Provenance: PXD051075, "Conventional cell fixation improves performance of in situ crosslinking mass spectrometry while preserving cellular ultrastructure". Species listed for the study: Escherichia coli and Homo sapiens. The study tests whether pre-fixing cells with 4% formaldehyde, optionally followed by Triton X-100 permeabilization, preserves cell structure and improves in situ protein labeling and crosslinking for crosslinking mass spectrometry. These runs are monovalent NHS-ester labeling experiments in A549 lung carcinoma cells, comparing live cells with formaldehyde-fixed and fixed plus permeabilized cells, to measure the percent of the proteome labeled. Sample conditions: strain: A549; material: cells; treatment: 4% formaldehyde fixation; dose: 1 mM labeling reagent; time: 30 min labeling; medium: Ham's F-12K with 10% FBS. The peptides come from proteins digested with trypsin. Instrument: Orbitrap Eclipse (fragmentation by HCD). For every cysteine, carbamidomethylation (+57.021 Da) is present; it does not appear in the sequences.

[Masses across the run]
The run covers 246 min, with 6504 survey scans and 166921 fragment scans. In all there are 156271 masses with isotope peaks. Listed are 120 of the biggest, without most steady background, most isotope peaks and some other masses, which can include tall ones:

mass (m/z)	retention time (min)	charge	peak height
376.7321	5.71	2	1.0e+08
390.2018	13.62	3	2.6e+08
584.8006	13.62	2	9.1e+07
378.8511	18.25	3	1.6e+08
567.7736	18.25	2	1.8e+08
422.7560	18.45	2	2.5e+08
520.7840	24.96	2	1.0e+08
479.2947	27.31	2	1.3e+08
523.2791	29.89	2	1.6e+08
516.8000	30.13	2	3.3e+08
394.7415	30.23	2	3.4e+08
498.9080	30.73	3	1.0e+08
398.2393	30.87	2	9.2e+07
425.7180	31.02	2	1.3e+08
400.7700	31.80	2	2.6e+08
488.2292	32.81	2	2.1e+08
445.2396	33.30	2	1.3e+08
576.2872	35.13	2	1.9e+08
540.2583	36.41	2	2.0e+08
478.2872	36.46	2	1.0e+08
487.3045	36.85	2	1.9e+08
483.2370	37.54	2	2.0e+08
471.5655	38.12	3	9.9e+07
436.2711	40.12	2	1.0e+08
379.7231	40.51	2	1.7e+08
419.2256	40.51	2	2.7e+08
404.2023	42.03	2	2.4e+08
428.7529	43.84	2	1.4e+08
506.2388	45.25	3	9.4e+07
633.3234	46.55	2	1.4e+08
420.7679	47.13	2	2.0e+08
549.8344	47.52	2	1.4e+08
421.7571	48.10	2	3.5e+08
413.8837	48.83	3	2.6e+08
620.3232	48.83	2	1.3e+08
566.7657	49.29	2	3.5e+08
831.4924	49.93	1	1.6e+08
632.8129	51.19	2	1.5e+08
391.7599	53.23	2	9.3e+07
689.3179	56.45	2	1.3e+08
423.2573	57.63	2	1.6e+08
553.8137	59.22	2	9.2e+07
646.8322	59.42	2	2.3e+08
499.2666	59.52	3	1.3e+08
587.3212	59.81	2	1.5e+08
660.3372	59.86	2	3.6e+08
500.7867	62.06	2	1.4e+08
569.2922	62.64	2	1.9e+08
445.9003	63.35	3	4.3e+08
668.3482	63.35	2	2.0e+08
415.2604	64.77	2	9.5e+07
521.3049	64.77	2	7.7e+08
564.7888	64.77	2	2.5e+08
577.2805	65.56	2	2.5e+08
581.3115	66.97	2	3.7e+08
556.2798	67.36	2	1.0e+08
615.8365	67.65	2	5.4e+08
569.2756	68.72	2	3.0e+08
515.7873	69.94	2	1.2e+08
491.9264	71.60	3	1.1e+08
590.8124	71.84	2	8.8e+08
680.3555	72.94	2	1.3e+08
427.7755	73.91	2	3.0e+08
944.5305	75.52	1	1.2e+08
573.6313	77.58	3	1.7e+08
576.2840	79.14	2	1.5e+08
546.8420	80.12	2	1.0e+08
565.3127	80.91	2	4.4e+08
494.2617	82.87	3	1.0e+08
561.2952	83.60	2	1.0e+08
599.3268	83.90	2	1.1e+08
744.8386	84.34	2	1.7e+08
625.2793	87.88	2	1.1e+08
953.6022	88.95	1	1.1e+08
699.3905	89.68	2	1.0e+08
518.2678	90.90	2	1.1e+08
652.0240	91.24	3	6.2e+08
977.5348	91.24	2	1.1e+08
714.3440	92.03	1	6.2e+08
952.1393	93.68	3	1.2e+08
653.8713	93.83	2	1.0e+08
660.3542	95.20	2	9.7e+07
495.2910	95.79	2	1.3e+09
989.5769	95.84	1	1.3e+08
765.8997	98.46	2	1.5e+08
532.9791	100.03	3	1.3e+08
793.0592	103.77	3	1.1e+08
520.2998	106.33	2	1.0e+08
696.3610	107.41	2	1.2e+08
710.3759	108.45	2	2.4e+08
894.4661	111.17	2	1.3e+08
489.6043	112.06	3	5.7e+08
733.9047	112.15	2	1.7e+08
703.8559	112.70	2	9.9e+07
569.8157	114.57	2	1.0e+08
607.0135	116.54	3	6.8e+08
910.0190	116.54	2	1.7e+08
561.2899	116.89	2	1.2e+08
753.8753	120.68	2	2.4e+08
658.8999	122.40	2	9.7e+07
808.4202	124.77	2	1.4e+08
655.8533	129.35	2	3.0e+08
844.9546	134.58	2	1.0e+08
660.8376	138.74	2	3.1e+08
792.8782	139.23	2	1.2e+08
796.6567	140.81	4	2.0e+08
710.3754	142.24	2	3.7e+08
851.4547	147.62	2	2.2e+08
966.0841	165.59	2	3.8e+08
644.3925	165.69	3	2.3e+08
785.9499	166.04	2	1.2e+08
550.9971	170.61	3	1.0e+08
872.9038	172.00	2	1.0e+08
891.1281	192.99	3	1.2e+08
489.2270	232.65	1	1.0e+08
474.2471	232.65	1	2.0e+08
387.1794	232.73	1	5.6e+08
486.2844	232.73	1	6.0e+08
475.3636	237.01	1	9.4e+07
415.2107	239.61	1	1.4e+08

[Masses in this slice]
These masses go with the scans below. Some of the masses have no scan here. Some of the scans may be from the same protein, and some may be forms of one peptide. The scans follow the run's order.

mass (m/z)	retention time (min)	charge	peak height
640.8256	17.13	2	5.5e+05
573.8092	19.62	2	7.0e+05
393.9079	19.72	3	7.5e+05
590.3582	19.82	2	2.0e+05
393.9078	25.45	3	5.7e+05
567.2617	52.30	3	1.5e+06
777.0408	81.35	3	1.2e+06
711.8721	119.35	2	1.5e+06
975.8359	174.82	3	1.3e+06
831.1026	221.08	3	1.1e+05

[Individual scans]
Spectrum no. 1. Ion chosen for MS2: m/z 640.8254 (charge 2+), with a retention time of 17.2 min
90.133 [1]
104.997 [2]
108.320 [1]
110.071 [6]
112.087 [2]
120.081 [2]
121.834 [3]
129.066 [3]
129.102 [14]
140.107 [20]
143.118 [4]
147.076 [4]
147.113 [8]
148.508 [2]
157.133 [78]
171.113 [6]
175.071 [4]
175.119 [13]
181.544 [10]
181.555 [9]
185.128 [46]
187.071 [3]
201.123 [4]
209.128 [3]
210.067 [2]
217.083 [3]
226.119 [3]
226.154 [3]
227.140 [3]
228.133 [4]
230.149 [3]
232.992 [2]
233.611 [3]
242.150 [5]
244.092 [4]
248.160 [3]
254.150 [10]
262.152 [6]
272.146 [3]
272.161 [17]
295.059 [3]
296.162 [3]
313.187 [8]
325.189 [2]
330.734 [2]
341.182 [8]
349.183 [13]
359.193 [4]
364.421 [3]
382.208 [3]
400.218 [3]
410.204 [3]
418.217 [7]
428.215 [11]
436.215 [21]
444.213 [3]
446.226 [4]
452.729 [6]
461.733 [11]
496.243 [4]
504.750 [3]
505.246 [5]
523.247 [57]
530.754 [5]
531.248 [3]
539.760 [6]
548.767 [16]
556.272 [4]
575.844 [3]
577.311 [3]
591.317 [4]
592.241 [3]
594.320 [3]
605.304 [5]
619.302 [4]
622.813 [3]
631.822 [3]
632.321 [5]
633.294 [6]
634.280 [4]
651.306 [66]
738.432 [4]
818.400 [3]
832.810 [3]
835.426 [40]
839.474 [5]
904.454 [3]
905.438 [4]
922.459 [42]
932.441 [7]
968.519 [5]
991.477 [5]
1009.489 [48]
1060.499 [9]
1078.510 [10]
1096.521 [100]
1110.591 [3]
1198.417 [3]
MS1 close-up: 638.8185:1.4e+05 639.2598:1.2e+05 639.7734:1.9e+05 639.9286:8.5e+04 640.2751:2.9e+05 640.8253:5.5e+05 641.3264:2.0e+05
What it could be:
1. ALSSSK[Propionyl]QSSSSR [good, 90%]
Protein: Activated RNA polymerase II transcriptional coactivator p15 (SUB1, P53999)
Assigned peaks: y1+ at 175.119, y2+ at 262.152, y3+ at 349.183, y4+ at 436.215, y5+ at 523.247, y6+ at 651.306, y7+ at 835.426, y7++ at 418.217, y8+ at 922.459, y8++ at 461.733, y9+ at 1009.489, y9++ at 505.246, y10+ at 1096.521, y10++ at 548.767, y11++ at 605.304, b2+ at 185.128, b3+ at 272.161, b4+ at 359.193, b5+ at 446.226, y6-H2O+ at 633.294, y6-NH3+ at 634.280, y7-NH3+ at 818.400, y8-H2O+ at 904.454, y8-NH3+ at 905.438, y8-H2O++ at 452.729, y9-H2O+ at 991.477, y9-H2O++ at 496.243, y10-H2O+ at 1078.510, y10-H2O++ at 539.760, b3-H2O+ at 254.150, b4-H2O+ at 341.182, b5-H2O+ at 428.215, a2+ at 157.133, parent-H2O++ at 631.822, internal SS-CO at 147.076, internal SS at 175.071, internal LS at 201.123, internal K[Propionyl]Q at 313.187, internal SK[Propionyl]Q-H2O at 382.208, internal SK[Propionyl]Q at 400.218, Imm-R-NH3 at 112.087, parent-H2O++ 13C at 632.321

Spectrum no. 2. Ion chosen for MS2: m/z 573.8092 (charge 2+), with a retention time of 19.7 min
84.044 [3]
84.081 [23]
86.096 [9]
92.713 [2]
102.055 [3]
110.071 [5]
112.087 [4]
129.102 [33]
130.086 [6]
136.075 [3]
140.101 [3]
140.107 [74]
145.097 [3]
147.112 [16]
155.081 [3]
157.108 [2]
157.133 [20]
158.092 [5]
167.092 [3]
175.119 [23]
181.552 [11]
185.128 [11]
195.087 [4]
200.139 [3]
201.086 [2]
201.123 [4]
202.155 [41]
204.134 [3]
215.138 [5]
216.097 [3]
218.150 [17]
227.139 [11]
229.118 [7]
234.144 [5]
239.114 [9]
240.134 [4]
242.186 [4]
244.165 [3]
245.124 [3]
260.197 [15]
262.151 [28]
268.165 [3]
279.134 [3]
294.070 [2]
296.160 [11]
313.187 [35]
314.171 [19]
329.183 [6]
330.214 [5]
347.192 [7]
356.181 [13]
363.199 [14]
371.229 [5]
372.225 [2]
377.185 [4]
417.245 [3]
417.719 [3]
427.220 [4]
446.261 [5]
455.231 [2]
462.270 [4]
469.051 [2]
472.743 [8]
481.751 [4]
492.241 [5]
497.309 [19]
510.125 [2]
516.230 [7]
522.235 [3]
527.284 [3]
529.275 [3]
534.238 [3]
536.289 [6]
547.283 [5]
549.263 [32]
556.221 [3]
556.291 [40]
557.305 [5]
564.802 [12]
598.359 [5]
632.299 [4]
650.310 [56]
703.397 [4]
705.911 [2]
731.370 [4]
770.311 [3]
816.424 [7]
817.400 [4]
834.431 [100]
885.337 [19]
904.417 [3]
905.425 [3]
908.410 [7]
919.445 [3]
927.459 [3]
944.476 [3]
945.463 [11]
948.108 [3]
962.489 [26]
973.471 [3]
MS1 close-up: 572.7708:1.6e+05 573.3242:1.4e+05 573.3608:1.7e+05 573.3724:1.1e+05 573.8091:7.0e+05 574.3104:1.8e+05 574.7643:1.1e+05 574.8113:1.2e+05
What it could be:
1. K[Propionyl]QK[Propionyl]TGETSR [good, 85%]
Protein: Activated RNA polymerase II transcriptional coactivator p15 (SUB1, P53999)
Assigned peaks: y1+ at 175.119, y2+ at 262.151, y3+ at 363.199, y4+ at 492.241, y5+ at 549.263, y6+ at 650.310, y7+ at 834.431, y7++ at 417.719, y8+ at 962.489, y8++ at 481.751, b2+ at 313.187, b3+ at 497.309, b4+ at 598.359, y1-H2O+ at 157.108, y1-NH3+ at 158.092, y2-NH3+ at 245.124, y6-H2O+ at 632.299, y7-H2O+ at 816.424, y7-NH3+ at 817.400, y8-H2O+ at 944.476, y8-NH3+ at 945.463, y8-H2O++ at 472.743, b2-NH3+ at 296.160, a1+ at 157.133, parent-H2O++ at 564.802, Imm-E-H2O at 84.044, Imm-E at 102.055, Imm-R-NH3 at 112.087

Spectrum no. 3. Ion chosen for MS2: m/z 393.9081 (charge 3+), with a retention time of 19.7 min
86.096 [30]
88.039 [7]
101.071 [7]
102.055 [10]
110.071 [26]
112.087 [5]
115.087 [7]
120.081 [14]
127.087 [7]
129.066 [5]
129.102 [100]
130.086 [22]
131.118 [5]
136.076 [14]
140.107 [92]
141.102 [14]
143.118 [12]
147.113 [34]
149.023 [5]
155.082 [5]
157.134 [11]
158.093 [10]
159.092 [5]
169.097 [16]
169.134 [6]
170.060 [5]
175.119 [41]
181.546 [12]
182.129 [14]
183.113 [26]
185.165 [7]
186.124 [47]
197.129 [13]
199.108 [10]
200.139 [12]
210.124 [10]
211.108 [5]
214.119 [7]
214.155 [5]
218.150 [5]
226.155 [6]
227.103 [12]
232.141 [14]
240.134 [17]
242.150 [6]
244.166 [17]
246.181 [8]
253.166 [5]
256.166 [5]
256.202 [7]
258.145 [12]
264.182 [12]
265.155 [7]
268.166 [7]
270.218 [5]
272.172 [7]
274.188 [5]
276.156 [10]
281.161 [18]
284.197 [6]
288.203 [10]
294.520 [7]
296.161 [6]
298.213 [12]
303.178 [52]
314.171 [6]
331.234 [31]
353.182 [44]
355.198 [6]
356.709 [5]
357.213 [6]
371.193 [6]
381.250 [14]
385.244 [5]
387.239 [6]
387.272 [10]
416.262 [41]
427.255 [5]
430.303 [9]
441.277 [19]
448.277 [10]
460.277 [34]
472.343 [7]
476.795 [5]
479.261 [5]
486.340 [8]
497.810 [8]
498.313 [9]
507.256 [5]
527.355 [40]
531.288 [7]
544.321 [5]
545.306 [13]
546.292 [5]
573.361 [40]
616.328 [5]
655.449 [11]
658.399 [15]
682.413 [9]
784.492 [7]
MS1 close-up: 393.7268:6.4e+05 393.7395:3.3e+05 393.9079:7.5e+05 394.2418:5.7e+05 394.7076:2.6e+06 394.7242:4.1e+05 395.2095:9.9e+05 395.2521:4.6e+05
What it could be:
1. QVAPEKPVK[Propionyl]K [good, 90%]
Protein: Activated RNA polymerase II transcriptional coactivator p15 (SUB1, P53999)
Assigned peaks: y1+ at 147.113, y2+ at 331.234, y3+ at 430.303, y4+ at 527.355, y4++ at 264.182, y5+ at 655.449, y6+ at 784.492, y7++ at 441.277, y7+++ at 294.520, y8++ at 476.795, y1-H2O+ at 129.102, y1-NH3+ at 130.086, b2-H2O+ at 210.124, b2-NH3+ at 211.108, b3-H2O+ at 281.161, b5-H2O+ at 507.256, a1+ at 101.071, a2+ at 200.139, Imm-E at 102.055

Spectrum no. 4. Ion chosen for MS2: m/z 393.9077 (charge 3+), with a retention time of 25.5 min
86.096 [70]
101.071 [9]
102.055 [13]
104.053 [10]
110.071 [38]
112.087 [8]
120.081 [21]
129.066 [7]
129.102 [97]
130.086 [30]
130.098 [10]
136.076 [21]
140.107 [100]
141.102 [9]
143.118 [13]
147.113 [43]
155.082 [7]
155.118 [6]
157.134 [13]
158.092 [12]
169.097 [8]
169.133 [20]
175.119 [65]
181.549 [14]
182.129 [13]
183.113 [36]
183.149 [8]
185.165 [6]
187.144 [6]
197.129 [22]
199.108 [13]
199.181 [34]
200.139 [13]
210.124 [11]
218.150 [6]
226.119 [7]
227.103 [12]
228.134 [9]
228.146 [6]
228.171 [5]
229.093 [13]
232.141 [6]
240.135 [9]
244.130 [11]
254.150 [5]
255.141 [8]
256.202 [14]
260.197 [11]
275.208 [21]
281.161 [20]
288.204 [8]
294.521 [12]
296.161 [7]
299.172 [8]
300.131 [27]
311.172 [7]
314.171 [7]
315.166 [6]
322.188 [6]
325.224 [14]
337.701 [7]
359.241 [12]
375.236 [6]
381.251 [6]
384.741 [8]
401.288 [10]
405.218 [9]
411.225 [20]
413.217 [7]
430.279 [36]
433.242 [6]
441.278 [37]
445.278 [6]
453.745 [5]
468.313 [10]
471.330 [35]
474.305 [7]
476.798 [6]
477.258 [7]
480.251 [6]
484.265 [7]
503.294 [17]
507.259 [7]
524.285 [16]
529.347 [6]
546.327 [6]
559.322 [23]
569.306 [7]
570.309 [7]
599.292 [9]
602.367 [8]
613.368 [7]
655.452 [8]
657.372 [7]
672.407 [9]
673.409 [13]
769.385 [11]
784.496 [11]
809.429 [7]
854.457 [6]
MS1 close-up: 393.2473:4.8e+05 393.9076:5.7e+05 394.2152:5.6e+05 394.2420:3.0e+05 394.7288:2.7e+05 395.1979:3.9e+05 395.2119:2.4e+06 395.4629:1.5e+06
The same precursor as scan 3, but 6 min later. A modification may sit on another residue here, which would move the fragments between the two sites. Shared peaks include scan 3's y1+, y5+, y6+, y7++, y7+++ and y8++.
What it could be:
1. QVAPEK[Propionyl]PVKK [good, 90%]
Protein: Activated RNA polymerase II transcriptional coactivator p15 (SUB1, P53999)
Assigned peaks: y1+ at 147.113, y2+ at 275.208, y4+ at 471.330, y5+ at 655.452, y6+ at 784.496, y7++ at 441.278, y7+++ at 294.521, y8++ at 476.798, b2+ at 228.134, b3+ at 299.172, y1-H2O+ at 129.102, y1-NH3+ at 130.086, b2-H2O+ at 210.124, b3-H2O+ at 281.161, b5-H2O+ at 507.259, a1+ at 101.071, a2+ at 200.139, Imm-E at 102.055

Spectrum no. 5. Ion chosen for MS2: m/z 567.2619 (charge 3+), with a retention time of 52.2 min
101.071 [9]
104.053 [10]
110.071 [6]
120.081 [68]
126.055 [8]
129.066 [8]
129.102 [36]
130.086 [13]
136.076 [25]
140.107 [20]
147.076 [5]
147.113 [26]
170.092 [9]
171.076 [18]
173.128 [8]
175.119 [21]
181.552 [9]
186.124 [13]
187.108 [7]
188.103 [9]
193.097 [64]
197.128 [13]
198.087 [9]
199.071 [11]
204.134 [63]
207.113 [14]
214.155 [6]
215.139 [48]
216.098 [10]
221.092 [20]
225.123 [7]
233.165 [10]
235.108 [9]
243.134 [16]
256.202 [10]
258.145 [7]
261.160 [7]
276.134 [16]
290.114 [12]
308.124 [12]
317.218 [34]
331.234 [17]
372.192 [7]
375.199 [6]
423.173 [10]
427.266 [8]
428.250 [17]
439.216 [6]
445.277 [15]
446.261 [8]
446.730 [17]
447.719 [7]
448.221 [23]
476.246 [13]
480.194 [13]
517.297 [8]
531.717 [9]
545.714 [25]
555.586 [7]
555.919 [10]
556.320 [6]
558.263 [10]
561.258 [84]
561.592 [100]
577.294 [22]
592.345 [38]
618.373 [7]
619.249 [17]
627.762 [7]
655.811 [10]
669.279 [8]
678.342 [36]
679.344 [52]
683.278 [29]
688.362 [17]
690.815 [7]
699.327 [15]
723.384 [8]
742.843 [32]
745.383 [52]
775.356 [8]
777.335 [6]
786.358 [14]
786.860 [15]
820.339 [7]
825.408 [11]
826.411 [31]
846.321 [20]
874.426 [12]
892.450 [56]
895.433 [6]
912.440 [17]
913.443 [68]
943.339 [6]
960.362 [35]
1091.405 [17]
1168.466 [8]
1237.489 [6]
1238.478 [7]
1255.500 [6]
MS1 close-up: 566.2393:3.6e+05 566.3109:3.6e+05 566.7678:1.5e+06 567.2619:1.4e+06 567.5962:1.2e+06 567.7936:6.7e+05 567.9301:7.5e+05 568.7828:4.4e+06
What it could be:
1. QSSSSRDDNMFQIGK [firm, 99%]
Protein: Activated RNA polymerase II transcriptional coactivator p15 (SUB1, P53999)
Assigned peaks: y1+ at 147.113, y2+ at 204.134, y3+ at 317.218, y4+ at 445.277, y5+ at 592.345, y6+ at 723.384, y11++ at 655.811, y12++ at 699.327, y13++ at 742.843, y14++ at 786.358, b2+ at 216.098, b11+ at 1255.500, b14++ at 777.335, y1-H2O+ at 129.102, y1-NH3+ at 130.086, y2-H2O+ at 186.124, y2-NH3+ at 187.108, y4-H2O+ at 427.266, y4-NH3+ at 428.250, y12-NH3++ at 690.815, b2-H2O+ at 198.087, b2-NH3+ at 199.071, b8-NH3+ at 846.321, b8-H2O++ at 423.173, b9-NH3+ at 960.362, b9-H2O++ at 480.194, b10-NH3+ at 1091.405, b10-H2O++ at 545.714, b11-H2O+ at 1237.489, b11-NH3+ at 1238.478, b11-H2O++ at 619.249, b12-H2O++ at 683.278, a1+ at 101.071, a2+ at 188.103, parent-H2O+++ at 561.258, internal FQ at 276.134, Imm-M at 104.053, Imm-F at 120.081, parent-H2O+++ 13C at 561.592, y14++ 13C at 786.860
Likely interfering peptide: GYSFTTTAER, charge 2, m/z 566.77; its peaks: y1+ at 175.119, b2+ at 221.092, b3+ at 308.124, y3+ at 375.199, y4+ at 476.246, y5+ at 577.294, y6+ at 678.342, y7+ at 825.408, y8+ at 912.440

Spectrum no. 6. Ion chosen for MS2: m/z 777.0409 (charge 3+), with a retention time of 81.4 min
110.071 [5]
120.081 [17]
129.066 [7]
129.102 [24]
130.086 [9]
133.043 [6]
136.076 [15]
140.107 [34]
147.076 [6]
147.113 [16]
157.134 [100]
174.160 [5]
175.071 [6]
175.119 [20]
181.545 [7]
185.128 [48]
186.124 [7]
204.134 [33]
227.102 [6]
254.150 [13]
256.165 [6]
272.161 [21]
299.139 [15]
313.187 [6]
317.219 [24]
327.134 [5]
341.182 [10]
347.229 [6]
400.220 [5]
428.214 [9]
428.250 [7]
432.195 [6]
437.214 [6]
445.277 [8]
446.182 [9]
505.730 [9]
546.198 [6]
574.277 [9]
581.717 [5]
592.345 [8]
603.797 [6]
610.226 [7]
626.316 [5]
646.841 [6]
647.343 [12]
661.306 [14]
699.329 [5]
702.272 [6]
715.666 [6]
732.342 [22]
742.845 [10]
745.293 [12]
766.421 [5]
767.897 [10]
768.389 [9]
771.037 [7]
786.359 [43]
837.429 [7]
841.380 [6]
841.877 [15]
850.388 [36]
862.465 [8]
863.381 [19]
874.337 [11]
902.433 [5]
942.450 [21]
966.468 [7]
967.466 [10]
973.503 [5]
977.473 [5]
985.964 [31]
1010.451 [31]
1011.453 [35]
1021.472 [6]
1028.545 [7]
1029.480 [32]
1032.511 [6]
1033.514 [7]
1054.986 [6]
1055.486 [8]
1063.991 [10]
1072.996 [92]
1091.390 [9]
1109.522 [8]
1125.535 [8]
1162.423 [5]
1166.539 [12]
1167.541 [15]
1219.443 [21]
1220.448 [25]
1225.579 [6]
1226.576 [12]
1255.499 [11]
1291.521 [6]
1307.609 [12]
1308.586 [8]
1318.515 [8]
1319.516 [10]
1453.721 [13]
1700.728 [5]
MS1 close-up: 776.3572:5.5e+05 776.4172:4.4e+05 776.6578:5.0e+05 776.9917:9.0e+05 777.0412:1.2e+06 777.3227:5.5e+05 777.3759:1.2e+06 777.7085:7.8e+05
Relative to scan 1, this peptide measures about 1048.46 Da heavier. Recurring here: that scan's b2+ and b3+. Shifted by that mass, divided by the ion's charge: scan 1's y7++ to 942.450 (y16++ here), y8++ to 985.964 (y17++ here), y9++ to 1029.480 (y18++ here), y10++ to 1072.996 (y19++ here).
What it could be:
1. ALSSSK[Propionyl]QSSSSRDDNMFQIGK [good, 90%]
Protein: Activated RNA polymerase II transcriptional coactivator p15 (SUB1, P53999)
Assigned peaks: y1+ at 147.113, y2+ at 204.134, y3+ at 317.219, y4+ at 445.277, y5+ at 592.345, y7+ at 837.429, y12++ at 699.329, y13++ at 742.845, y14++ at 786.359, y15++ at 850.388, y16++ at 942.450, y17++ at 985.964, y18++ at 1029.480, y19++ at 1072.996, y19+++ at 715.666, b2+ at 185.128, b3+ at 272.161, y1-H2O+ at 129.102, y1-NH3+ at 130.086, y2-H2O+ at 186.124, y4-NH3+ at 428.250, y15-H2O++ at 841.380, y15-NH3++ at 841.877, y19-H2O++ at 1063.991, b3-H2O+ at 254.150, b4-H2O+ at 341.182, b5-H2O+ at 428.214, b19-NH3++ at 1054.986, a2+ at 157.134, parent-H2O+++ at 771.037, internal SS-CO at 147.076, internal SS at 175.071, internal K[Propionyl]Q at 313.187, internal SK[Propionyl]Q at 400.220, Imm-F at 120.081, b19-NH3++ 13C at 1055.486

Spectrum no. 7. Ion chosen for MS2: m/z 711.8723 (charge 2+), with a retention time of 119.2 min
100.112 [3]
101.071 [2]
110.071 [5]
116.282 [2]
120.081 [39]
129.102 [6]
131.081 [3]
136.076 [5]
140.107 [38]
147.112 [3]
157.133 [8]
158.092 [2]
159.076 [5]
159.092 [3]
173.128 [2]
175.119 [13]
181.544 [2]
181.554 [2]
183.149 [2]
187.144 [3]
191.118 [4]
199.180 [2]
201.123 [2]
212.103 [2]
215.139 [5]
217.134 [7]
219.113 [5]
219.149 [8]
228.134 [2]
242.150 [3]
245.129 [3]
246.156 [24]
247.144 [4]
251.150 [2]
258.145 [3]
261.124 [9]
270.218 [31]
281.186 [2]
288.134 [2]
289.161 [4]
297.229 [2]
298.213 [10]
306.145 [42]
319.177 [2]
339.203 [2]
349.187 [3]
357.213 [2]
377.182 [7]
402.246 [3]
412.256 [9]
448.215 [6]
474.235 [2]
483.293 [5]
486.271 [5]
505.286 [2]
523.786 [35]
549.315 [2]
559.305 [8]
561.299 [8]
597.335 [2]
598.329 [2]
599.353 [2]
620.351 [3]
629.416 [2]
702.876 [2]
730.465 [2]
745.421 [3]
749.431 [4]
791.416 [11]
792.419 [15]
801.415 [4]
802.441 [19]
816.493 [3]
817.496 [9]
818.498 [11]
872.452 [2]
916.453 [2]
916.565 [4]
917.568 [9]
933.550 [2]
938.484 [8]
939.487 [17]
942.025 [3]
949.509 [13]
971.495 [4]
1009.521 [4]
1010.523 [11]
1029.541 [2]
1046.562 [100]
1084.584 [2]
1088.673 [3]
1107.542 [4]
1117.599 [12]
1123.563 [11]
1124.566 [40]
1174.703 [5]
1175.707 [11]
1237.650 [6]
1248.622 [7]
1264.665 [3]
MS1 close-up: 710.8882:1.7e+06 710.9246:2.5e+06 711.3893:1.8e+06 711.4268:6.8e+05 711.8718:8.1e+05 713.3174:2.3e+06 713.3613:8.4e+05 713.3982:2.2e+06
What it could be:
1. SAFAPFGK[Propionyl]ISDAR [good, 90%]
Protein: Nucleolysin TIAR (TIAL1, Q01085)
Assigned peaks: y1+ at 175.119, y2+ at 246.156, y4+ at 448.215, y5+ at 561.299, y6+ at 745.421, y7+ at 802.441, y8+ at 949.509, y9+ at 1046.562, y9++ at 523.786, y10+ at 1117.599, y10++ at 559.305, y11+ at 1264.665, b2+ at 159.076, b3+ at 306.145, b4+ at 377.182, b5+ at 474.235, b12+ at 1248.622, y1-NH3+ at 158.092, y9-NH3+ at 1029.541, b3-H2O+ at 288.134, a2+ at 131.081, a4+ at 349.187, internal IS-CO at 173.128, internal AF-CO at 191.118, internal IS at 201.123, internal PF-CO at 217.134, internal AF at 219.113, internal GK[Propionyl] at 242.150, internal PF at 245.129, internal K[Propionyl]I-CO at 270.218, internal K[Propionyl]I at 298.213, internal PFGK[Propionyl] at 486.271, internal PFGK[Propionyl]I at 599.353, Imm-F at 120.081

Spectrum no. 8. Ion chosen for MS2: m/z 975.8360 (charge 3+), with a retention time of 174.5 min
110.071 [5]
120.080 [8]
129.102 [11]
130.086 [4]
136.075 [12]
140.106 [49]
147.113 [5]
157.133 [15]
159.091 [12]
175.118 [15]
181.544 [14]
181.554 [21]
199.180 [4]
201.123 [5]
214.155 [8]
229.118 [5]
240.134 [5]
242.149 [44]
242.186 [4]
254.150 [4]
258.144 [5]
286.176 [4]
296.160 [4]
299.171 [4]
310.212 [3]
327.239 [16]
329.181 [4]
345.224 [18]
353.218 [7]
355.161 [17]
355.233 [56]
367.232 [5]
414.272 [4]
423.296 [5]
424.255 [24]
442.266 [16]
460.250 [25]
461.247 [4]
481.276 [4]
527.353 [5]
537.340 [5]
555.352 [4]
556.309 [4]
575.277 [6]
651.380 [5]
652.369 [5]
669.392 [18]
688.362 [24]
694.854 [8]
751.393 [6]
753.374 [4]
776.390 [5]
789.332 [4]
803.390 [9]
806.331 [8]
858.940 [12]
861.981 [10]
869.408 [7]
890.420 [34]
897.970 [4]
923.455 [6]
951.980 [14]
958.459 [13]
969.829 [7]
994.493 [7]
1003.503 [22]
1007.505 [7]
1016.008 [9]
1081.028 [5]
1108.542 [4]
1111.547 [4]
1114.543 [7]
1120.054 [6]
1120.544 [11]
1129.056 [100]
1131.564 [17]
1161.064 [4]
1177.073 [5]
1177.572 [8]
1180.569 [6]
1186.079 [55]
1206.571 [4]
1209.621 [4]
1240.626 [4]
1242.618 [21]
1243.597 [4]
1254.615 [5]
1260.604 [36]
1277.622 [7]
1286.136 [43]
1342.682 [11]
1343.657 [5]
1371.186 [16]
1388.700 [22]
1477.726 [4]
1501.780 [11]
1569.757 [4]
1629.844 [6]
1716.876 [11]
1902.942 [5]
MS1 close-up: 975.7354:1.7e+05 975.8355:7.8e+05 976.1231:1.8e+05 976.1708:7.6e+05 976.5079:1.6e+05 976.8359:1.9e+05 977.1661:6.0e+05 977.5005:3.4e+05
What it could be:
1. K[Propionyl]GISLNPEQWSQLKEQISDIDDAVR [good, 90%]
Protein: Activated RNA polymerase II transcriptional coactivator p15 (SUB1, P53999)
Assigned peaks: y1+ at 175.118, y3+ at 345.224, y4+ at 460.250, y5+ at 575.277, y6+ at 688.362, y7+ at 803.390, y8+ at 890.420, y9+ at 1003.503, y10+ at 1131.564, y11+ at 1260.604, y12+ at 1388.700, y12++ at 694.854, y13+ at 1501.780, y13++ at 751.393, y14+ at 1629.844, y15+ at 1716.876, y15++ at 858.940, y16+ at 1902.942, y16++ at 951.980, y17++ at 1016.008, y19++ at 1129.056, y20++ at 1186.079, y21++ at 1242.618, y22++ at 1286.136, y23++ at 1342.682, y24++ at 1371.186, b2+ at 242.149, b3+ at 355.233, b4+ at 442.266, b5+ at 555.352, b6+ at 669.392, b10+ at 1209.621, b15++ at 897.970, y10-NH3+ at 1114.543, y17-NH3++ at 1007.505, y19-H2O++ at 1120.054, y19-NH3++ at 1120.544, y20-H2O++ at 1177.073, y20-NH3++ at 1177.572, y22-NH3++ at 1277.622, b4-H2O+ at 424.255, b5-H2O+ at 537.340, b6-H2O+ at 651.380, b6-NH3+ at 652.369, a1+ at 157.133, a2+ at 214.155, a3+ at 327.239, a4+ at 414.272, a5+ at 527.353, parent-H2O+++ at 969.829, internal IS at 201.123, internal DI at 229.118, internal KE-H2O at 240.134, internal LK at 242.186, internal KE at 258.144, internal SQL at 329.181, internal PEQ at 355.161, Imm-W at 159.091

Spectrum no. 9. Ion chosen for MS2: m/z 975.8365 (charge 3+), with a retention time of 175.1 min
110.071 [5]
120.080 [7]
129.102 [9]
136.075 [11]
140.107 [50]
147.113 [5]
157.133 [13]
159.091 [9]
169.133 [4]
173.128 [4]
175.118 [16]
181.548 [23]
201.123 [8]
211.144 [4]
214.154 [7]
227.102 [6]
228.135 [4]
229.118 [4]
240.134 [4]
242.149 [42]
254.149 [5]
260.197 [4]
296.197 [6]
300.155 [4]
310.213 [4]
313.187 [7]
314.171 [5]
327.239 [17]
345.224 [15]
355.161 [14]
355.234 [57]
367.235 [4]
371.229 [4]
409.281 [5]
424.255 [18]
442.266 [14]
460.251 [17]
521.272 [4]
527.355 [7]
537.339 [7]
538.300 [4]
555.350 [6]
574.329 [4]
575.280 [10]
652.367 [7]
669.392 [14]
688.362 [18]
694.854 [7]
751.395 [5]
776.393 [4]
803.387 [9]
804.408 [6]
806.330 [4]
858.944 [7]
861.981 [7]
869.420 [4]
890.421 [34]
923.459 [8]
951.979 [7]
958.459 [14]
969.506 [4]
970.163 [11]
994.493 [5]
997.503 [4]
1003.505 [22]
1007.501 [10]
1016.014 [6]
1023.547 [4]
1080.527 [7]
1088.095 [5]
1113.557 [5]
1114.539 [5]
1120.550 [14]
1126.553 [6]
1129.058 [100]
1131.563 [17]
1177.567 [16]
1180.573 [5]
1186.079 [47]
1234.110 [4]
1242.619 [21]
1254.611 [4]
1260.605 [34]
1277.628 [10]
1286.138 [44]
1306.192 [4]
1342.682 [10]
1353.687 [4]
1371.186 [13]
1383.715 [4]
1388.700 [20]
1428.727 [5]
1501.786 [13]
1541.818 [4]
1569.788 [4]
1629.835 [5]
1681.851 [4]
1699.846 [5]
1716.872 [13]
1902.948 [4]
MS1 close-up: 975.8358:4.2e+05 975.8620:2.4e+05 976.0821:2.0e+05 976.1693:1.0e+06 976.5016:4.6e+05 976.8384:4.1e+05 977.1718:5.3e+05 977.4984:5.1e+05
Same precursor as scan 8. Recurring here: that scan's y16++, y17++, y19++, y20++, y21++, y22++, y23++ and y24++.
What it could be:
1. K[Propionyl]GISLNPEQWSQLKEQISDIDDAVR [good, 90%]
Protein: Activated RNA polymerase II transcriptional coactivator p15 (SUB1, P53999)
Assigned peaks: y1+ at 175.118, y3+ at 345.224, y4+ at 460.251, y5+ at 575.280, y6+ at 688.362, y7+ at 803.387, y8+ at 890.421, y9+ at 1003.505, y10+ at 1131.563, y11+ at 1260.605, y12+ at 1388.700, y12++ at 694.854, y13+ at 1501.786, y13++ at 751.395, y14+ at 1629.835, y15+ at 1716.872, y15++ at 858.944, y16+ at 1902.948, y16++ at 951.979, y17++ at 1016.014, y18++ at 1080.527, y19++ at 1129.058, y20++ at 1186.079, y21++ at 1242.619, y22++ at 1286.138, y23++ at 1342.682, y24++ at 1371.186, b2+ at 242.149, b3+ at 355.234, b4+ at 442.266, b5+ at 555.350, b6+ at 669.392, b9+ at 1023.547, y10-H2O+ at 1113.557, y10-NH3+ at 1114.539, y15-NH3+ at 1699.846, y17-NH3++ at 1007.501, y19-NH3++ at 1120.550, y20-NH3++ at 1177.567, y21-NH3++ at 1234.110, y22-NH3++ at 1277.628, b4-H2O+ at 424.255, b5-H2O+ at 537.339, b6-NH3+ at 652.367, a1+ at 157.133, a2+ at 214.154, a3+ at 327.239, a5+ at 527.355, parent-NH3+++ at 970.163, internal IS-CO at 173.128, internal IS at 201.123, internal PE at 227.102, internal LN at 228.135, internal DI at 229.118, internal PEQ at 355.161, internal LKE at 371.229, Imm-W at 159.091

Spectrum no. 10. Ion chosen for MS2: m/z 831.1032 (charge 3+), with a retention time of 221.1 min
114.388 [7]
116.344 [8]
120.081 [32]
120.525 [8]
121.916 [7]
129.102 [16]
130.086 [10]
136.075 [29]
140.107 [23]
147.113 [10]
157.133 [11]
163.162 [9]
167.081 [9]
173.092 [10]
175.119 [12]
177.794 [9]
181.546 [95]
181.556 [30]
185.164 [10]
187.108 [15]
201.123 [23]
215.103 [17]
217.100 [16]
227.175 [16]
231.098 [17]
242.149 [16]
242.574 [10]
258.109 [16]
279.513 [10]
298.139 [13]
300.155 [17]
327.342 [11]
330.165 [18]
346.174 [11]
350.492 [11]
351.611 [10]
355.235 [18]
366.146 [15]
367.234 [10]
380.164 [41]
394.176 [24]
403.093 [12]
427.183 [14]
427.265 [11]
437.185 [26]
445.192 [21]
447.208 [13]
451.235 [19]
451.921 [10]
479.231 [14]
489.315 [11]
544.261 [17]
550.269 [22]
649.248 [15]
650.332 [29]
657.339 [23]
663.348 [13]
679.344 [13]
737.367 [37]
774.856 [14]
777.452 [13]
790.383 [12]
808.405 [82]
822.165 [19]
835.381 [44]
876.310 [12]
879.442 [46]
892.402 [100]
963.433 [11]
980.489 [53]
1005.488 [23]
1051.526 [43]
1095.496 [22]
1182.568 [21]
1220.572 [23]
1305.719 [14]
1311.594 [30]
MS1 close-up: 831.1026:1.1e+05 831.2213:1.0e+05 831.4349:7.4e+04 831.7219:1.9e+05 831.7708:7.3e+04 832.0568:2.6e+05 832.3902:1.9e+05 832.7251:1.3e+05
What it could be:
1. DVTEVLILQLFSQIGPCK[Propionyl]SCK [good, 90%]
Protein: Nucleolysin TIAR (TIAL1, Q01085)
Assigned peaks: y1+ at 147.113, y3+ at 394.176, y6+ at 835.381, y7+ at 892.402, y8+ at 1005.488, y10+ at 1220.572, b2+ at 215.103, b4+ at 445.192, b5+ at 544.261, y1-H2O+ at 129.102, y1-NH3+ at 130.086, b3-H2O+ at 298.139, b4-H2O+ at 427.183, a2+ at 187.108, internal VTE at 330.165, internal ILQ at 355.235, Imm-F at 120.081

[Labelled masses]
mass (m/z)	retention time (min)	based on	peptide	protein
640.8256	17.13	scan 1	ALSSSK[Propionyl]QSSSSR	SUB1
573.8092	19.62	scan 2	K[Propionyl]QK[Propionyl]TGETSR	SUB1
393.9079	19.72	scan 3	QVAPEKPVK[Propionyl]K	SUB1
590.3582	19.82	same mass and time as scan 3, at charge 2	QVAPEKPVK[Propionyl]K	SUB1
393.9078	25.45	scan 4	QVAPEK[Propionyl]PVKK	SUB1
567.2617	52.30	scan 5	QSSSSRDDNMFQIGK	SUB1
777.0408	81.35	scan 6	ALSSSK[Propionyl]QSSSSRDDNMFQIGK	SUB1
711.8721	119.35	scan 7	SAFAPFGK[Propionyl]ISDAR	TIAL1
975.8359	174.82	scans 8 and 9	K[Propionyl]GISLNPEQWSQLKEQISDIDDAVR	SUB1
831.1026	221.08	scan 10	DVTEVLILQLFSQIGPCK[Propionyl]SCK	TIAL1

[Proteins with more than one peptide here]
- Scans 1, 2, 3, 4, 5, 6, 8 and 9: 6 peptides of Activated RNA polymerase II transcriptional coactivator p15 (SUB1, P53999). These scans cover residues 30-68 and 101-125 of its 127 residues.
- Scans 7 and 10: 2 peptides of Nucleolysin TIAR (TIAL1, Q01085). These scans cover residues 19-39 and 115-127 of its 375 residues.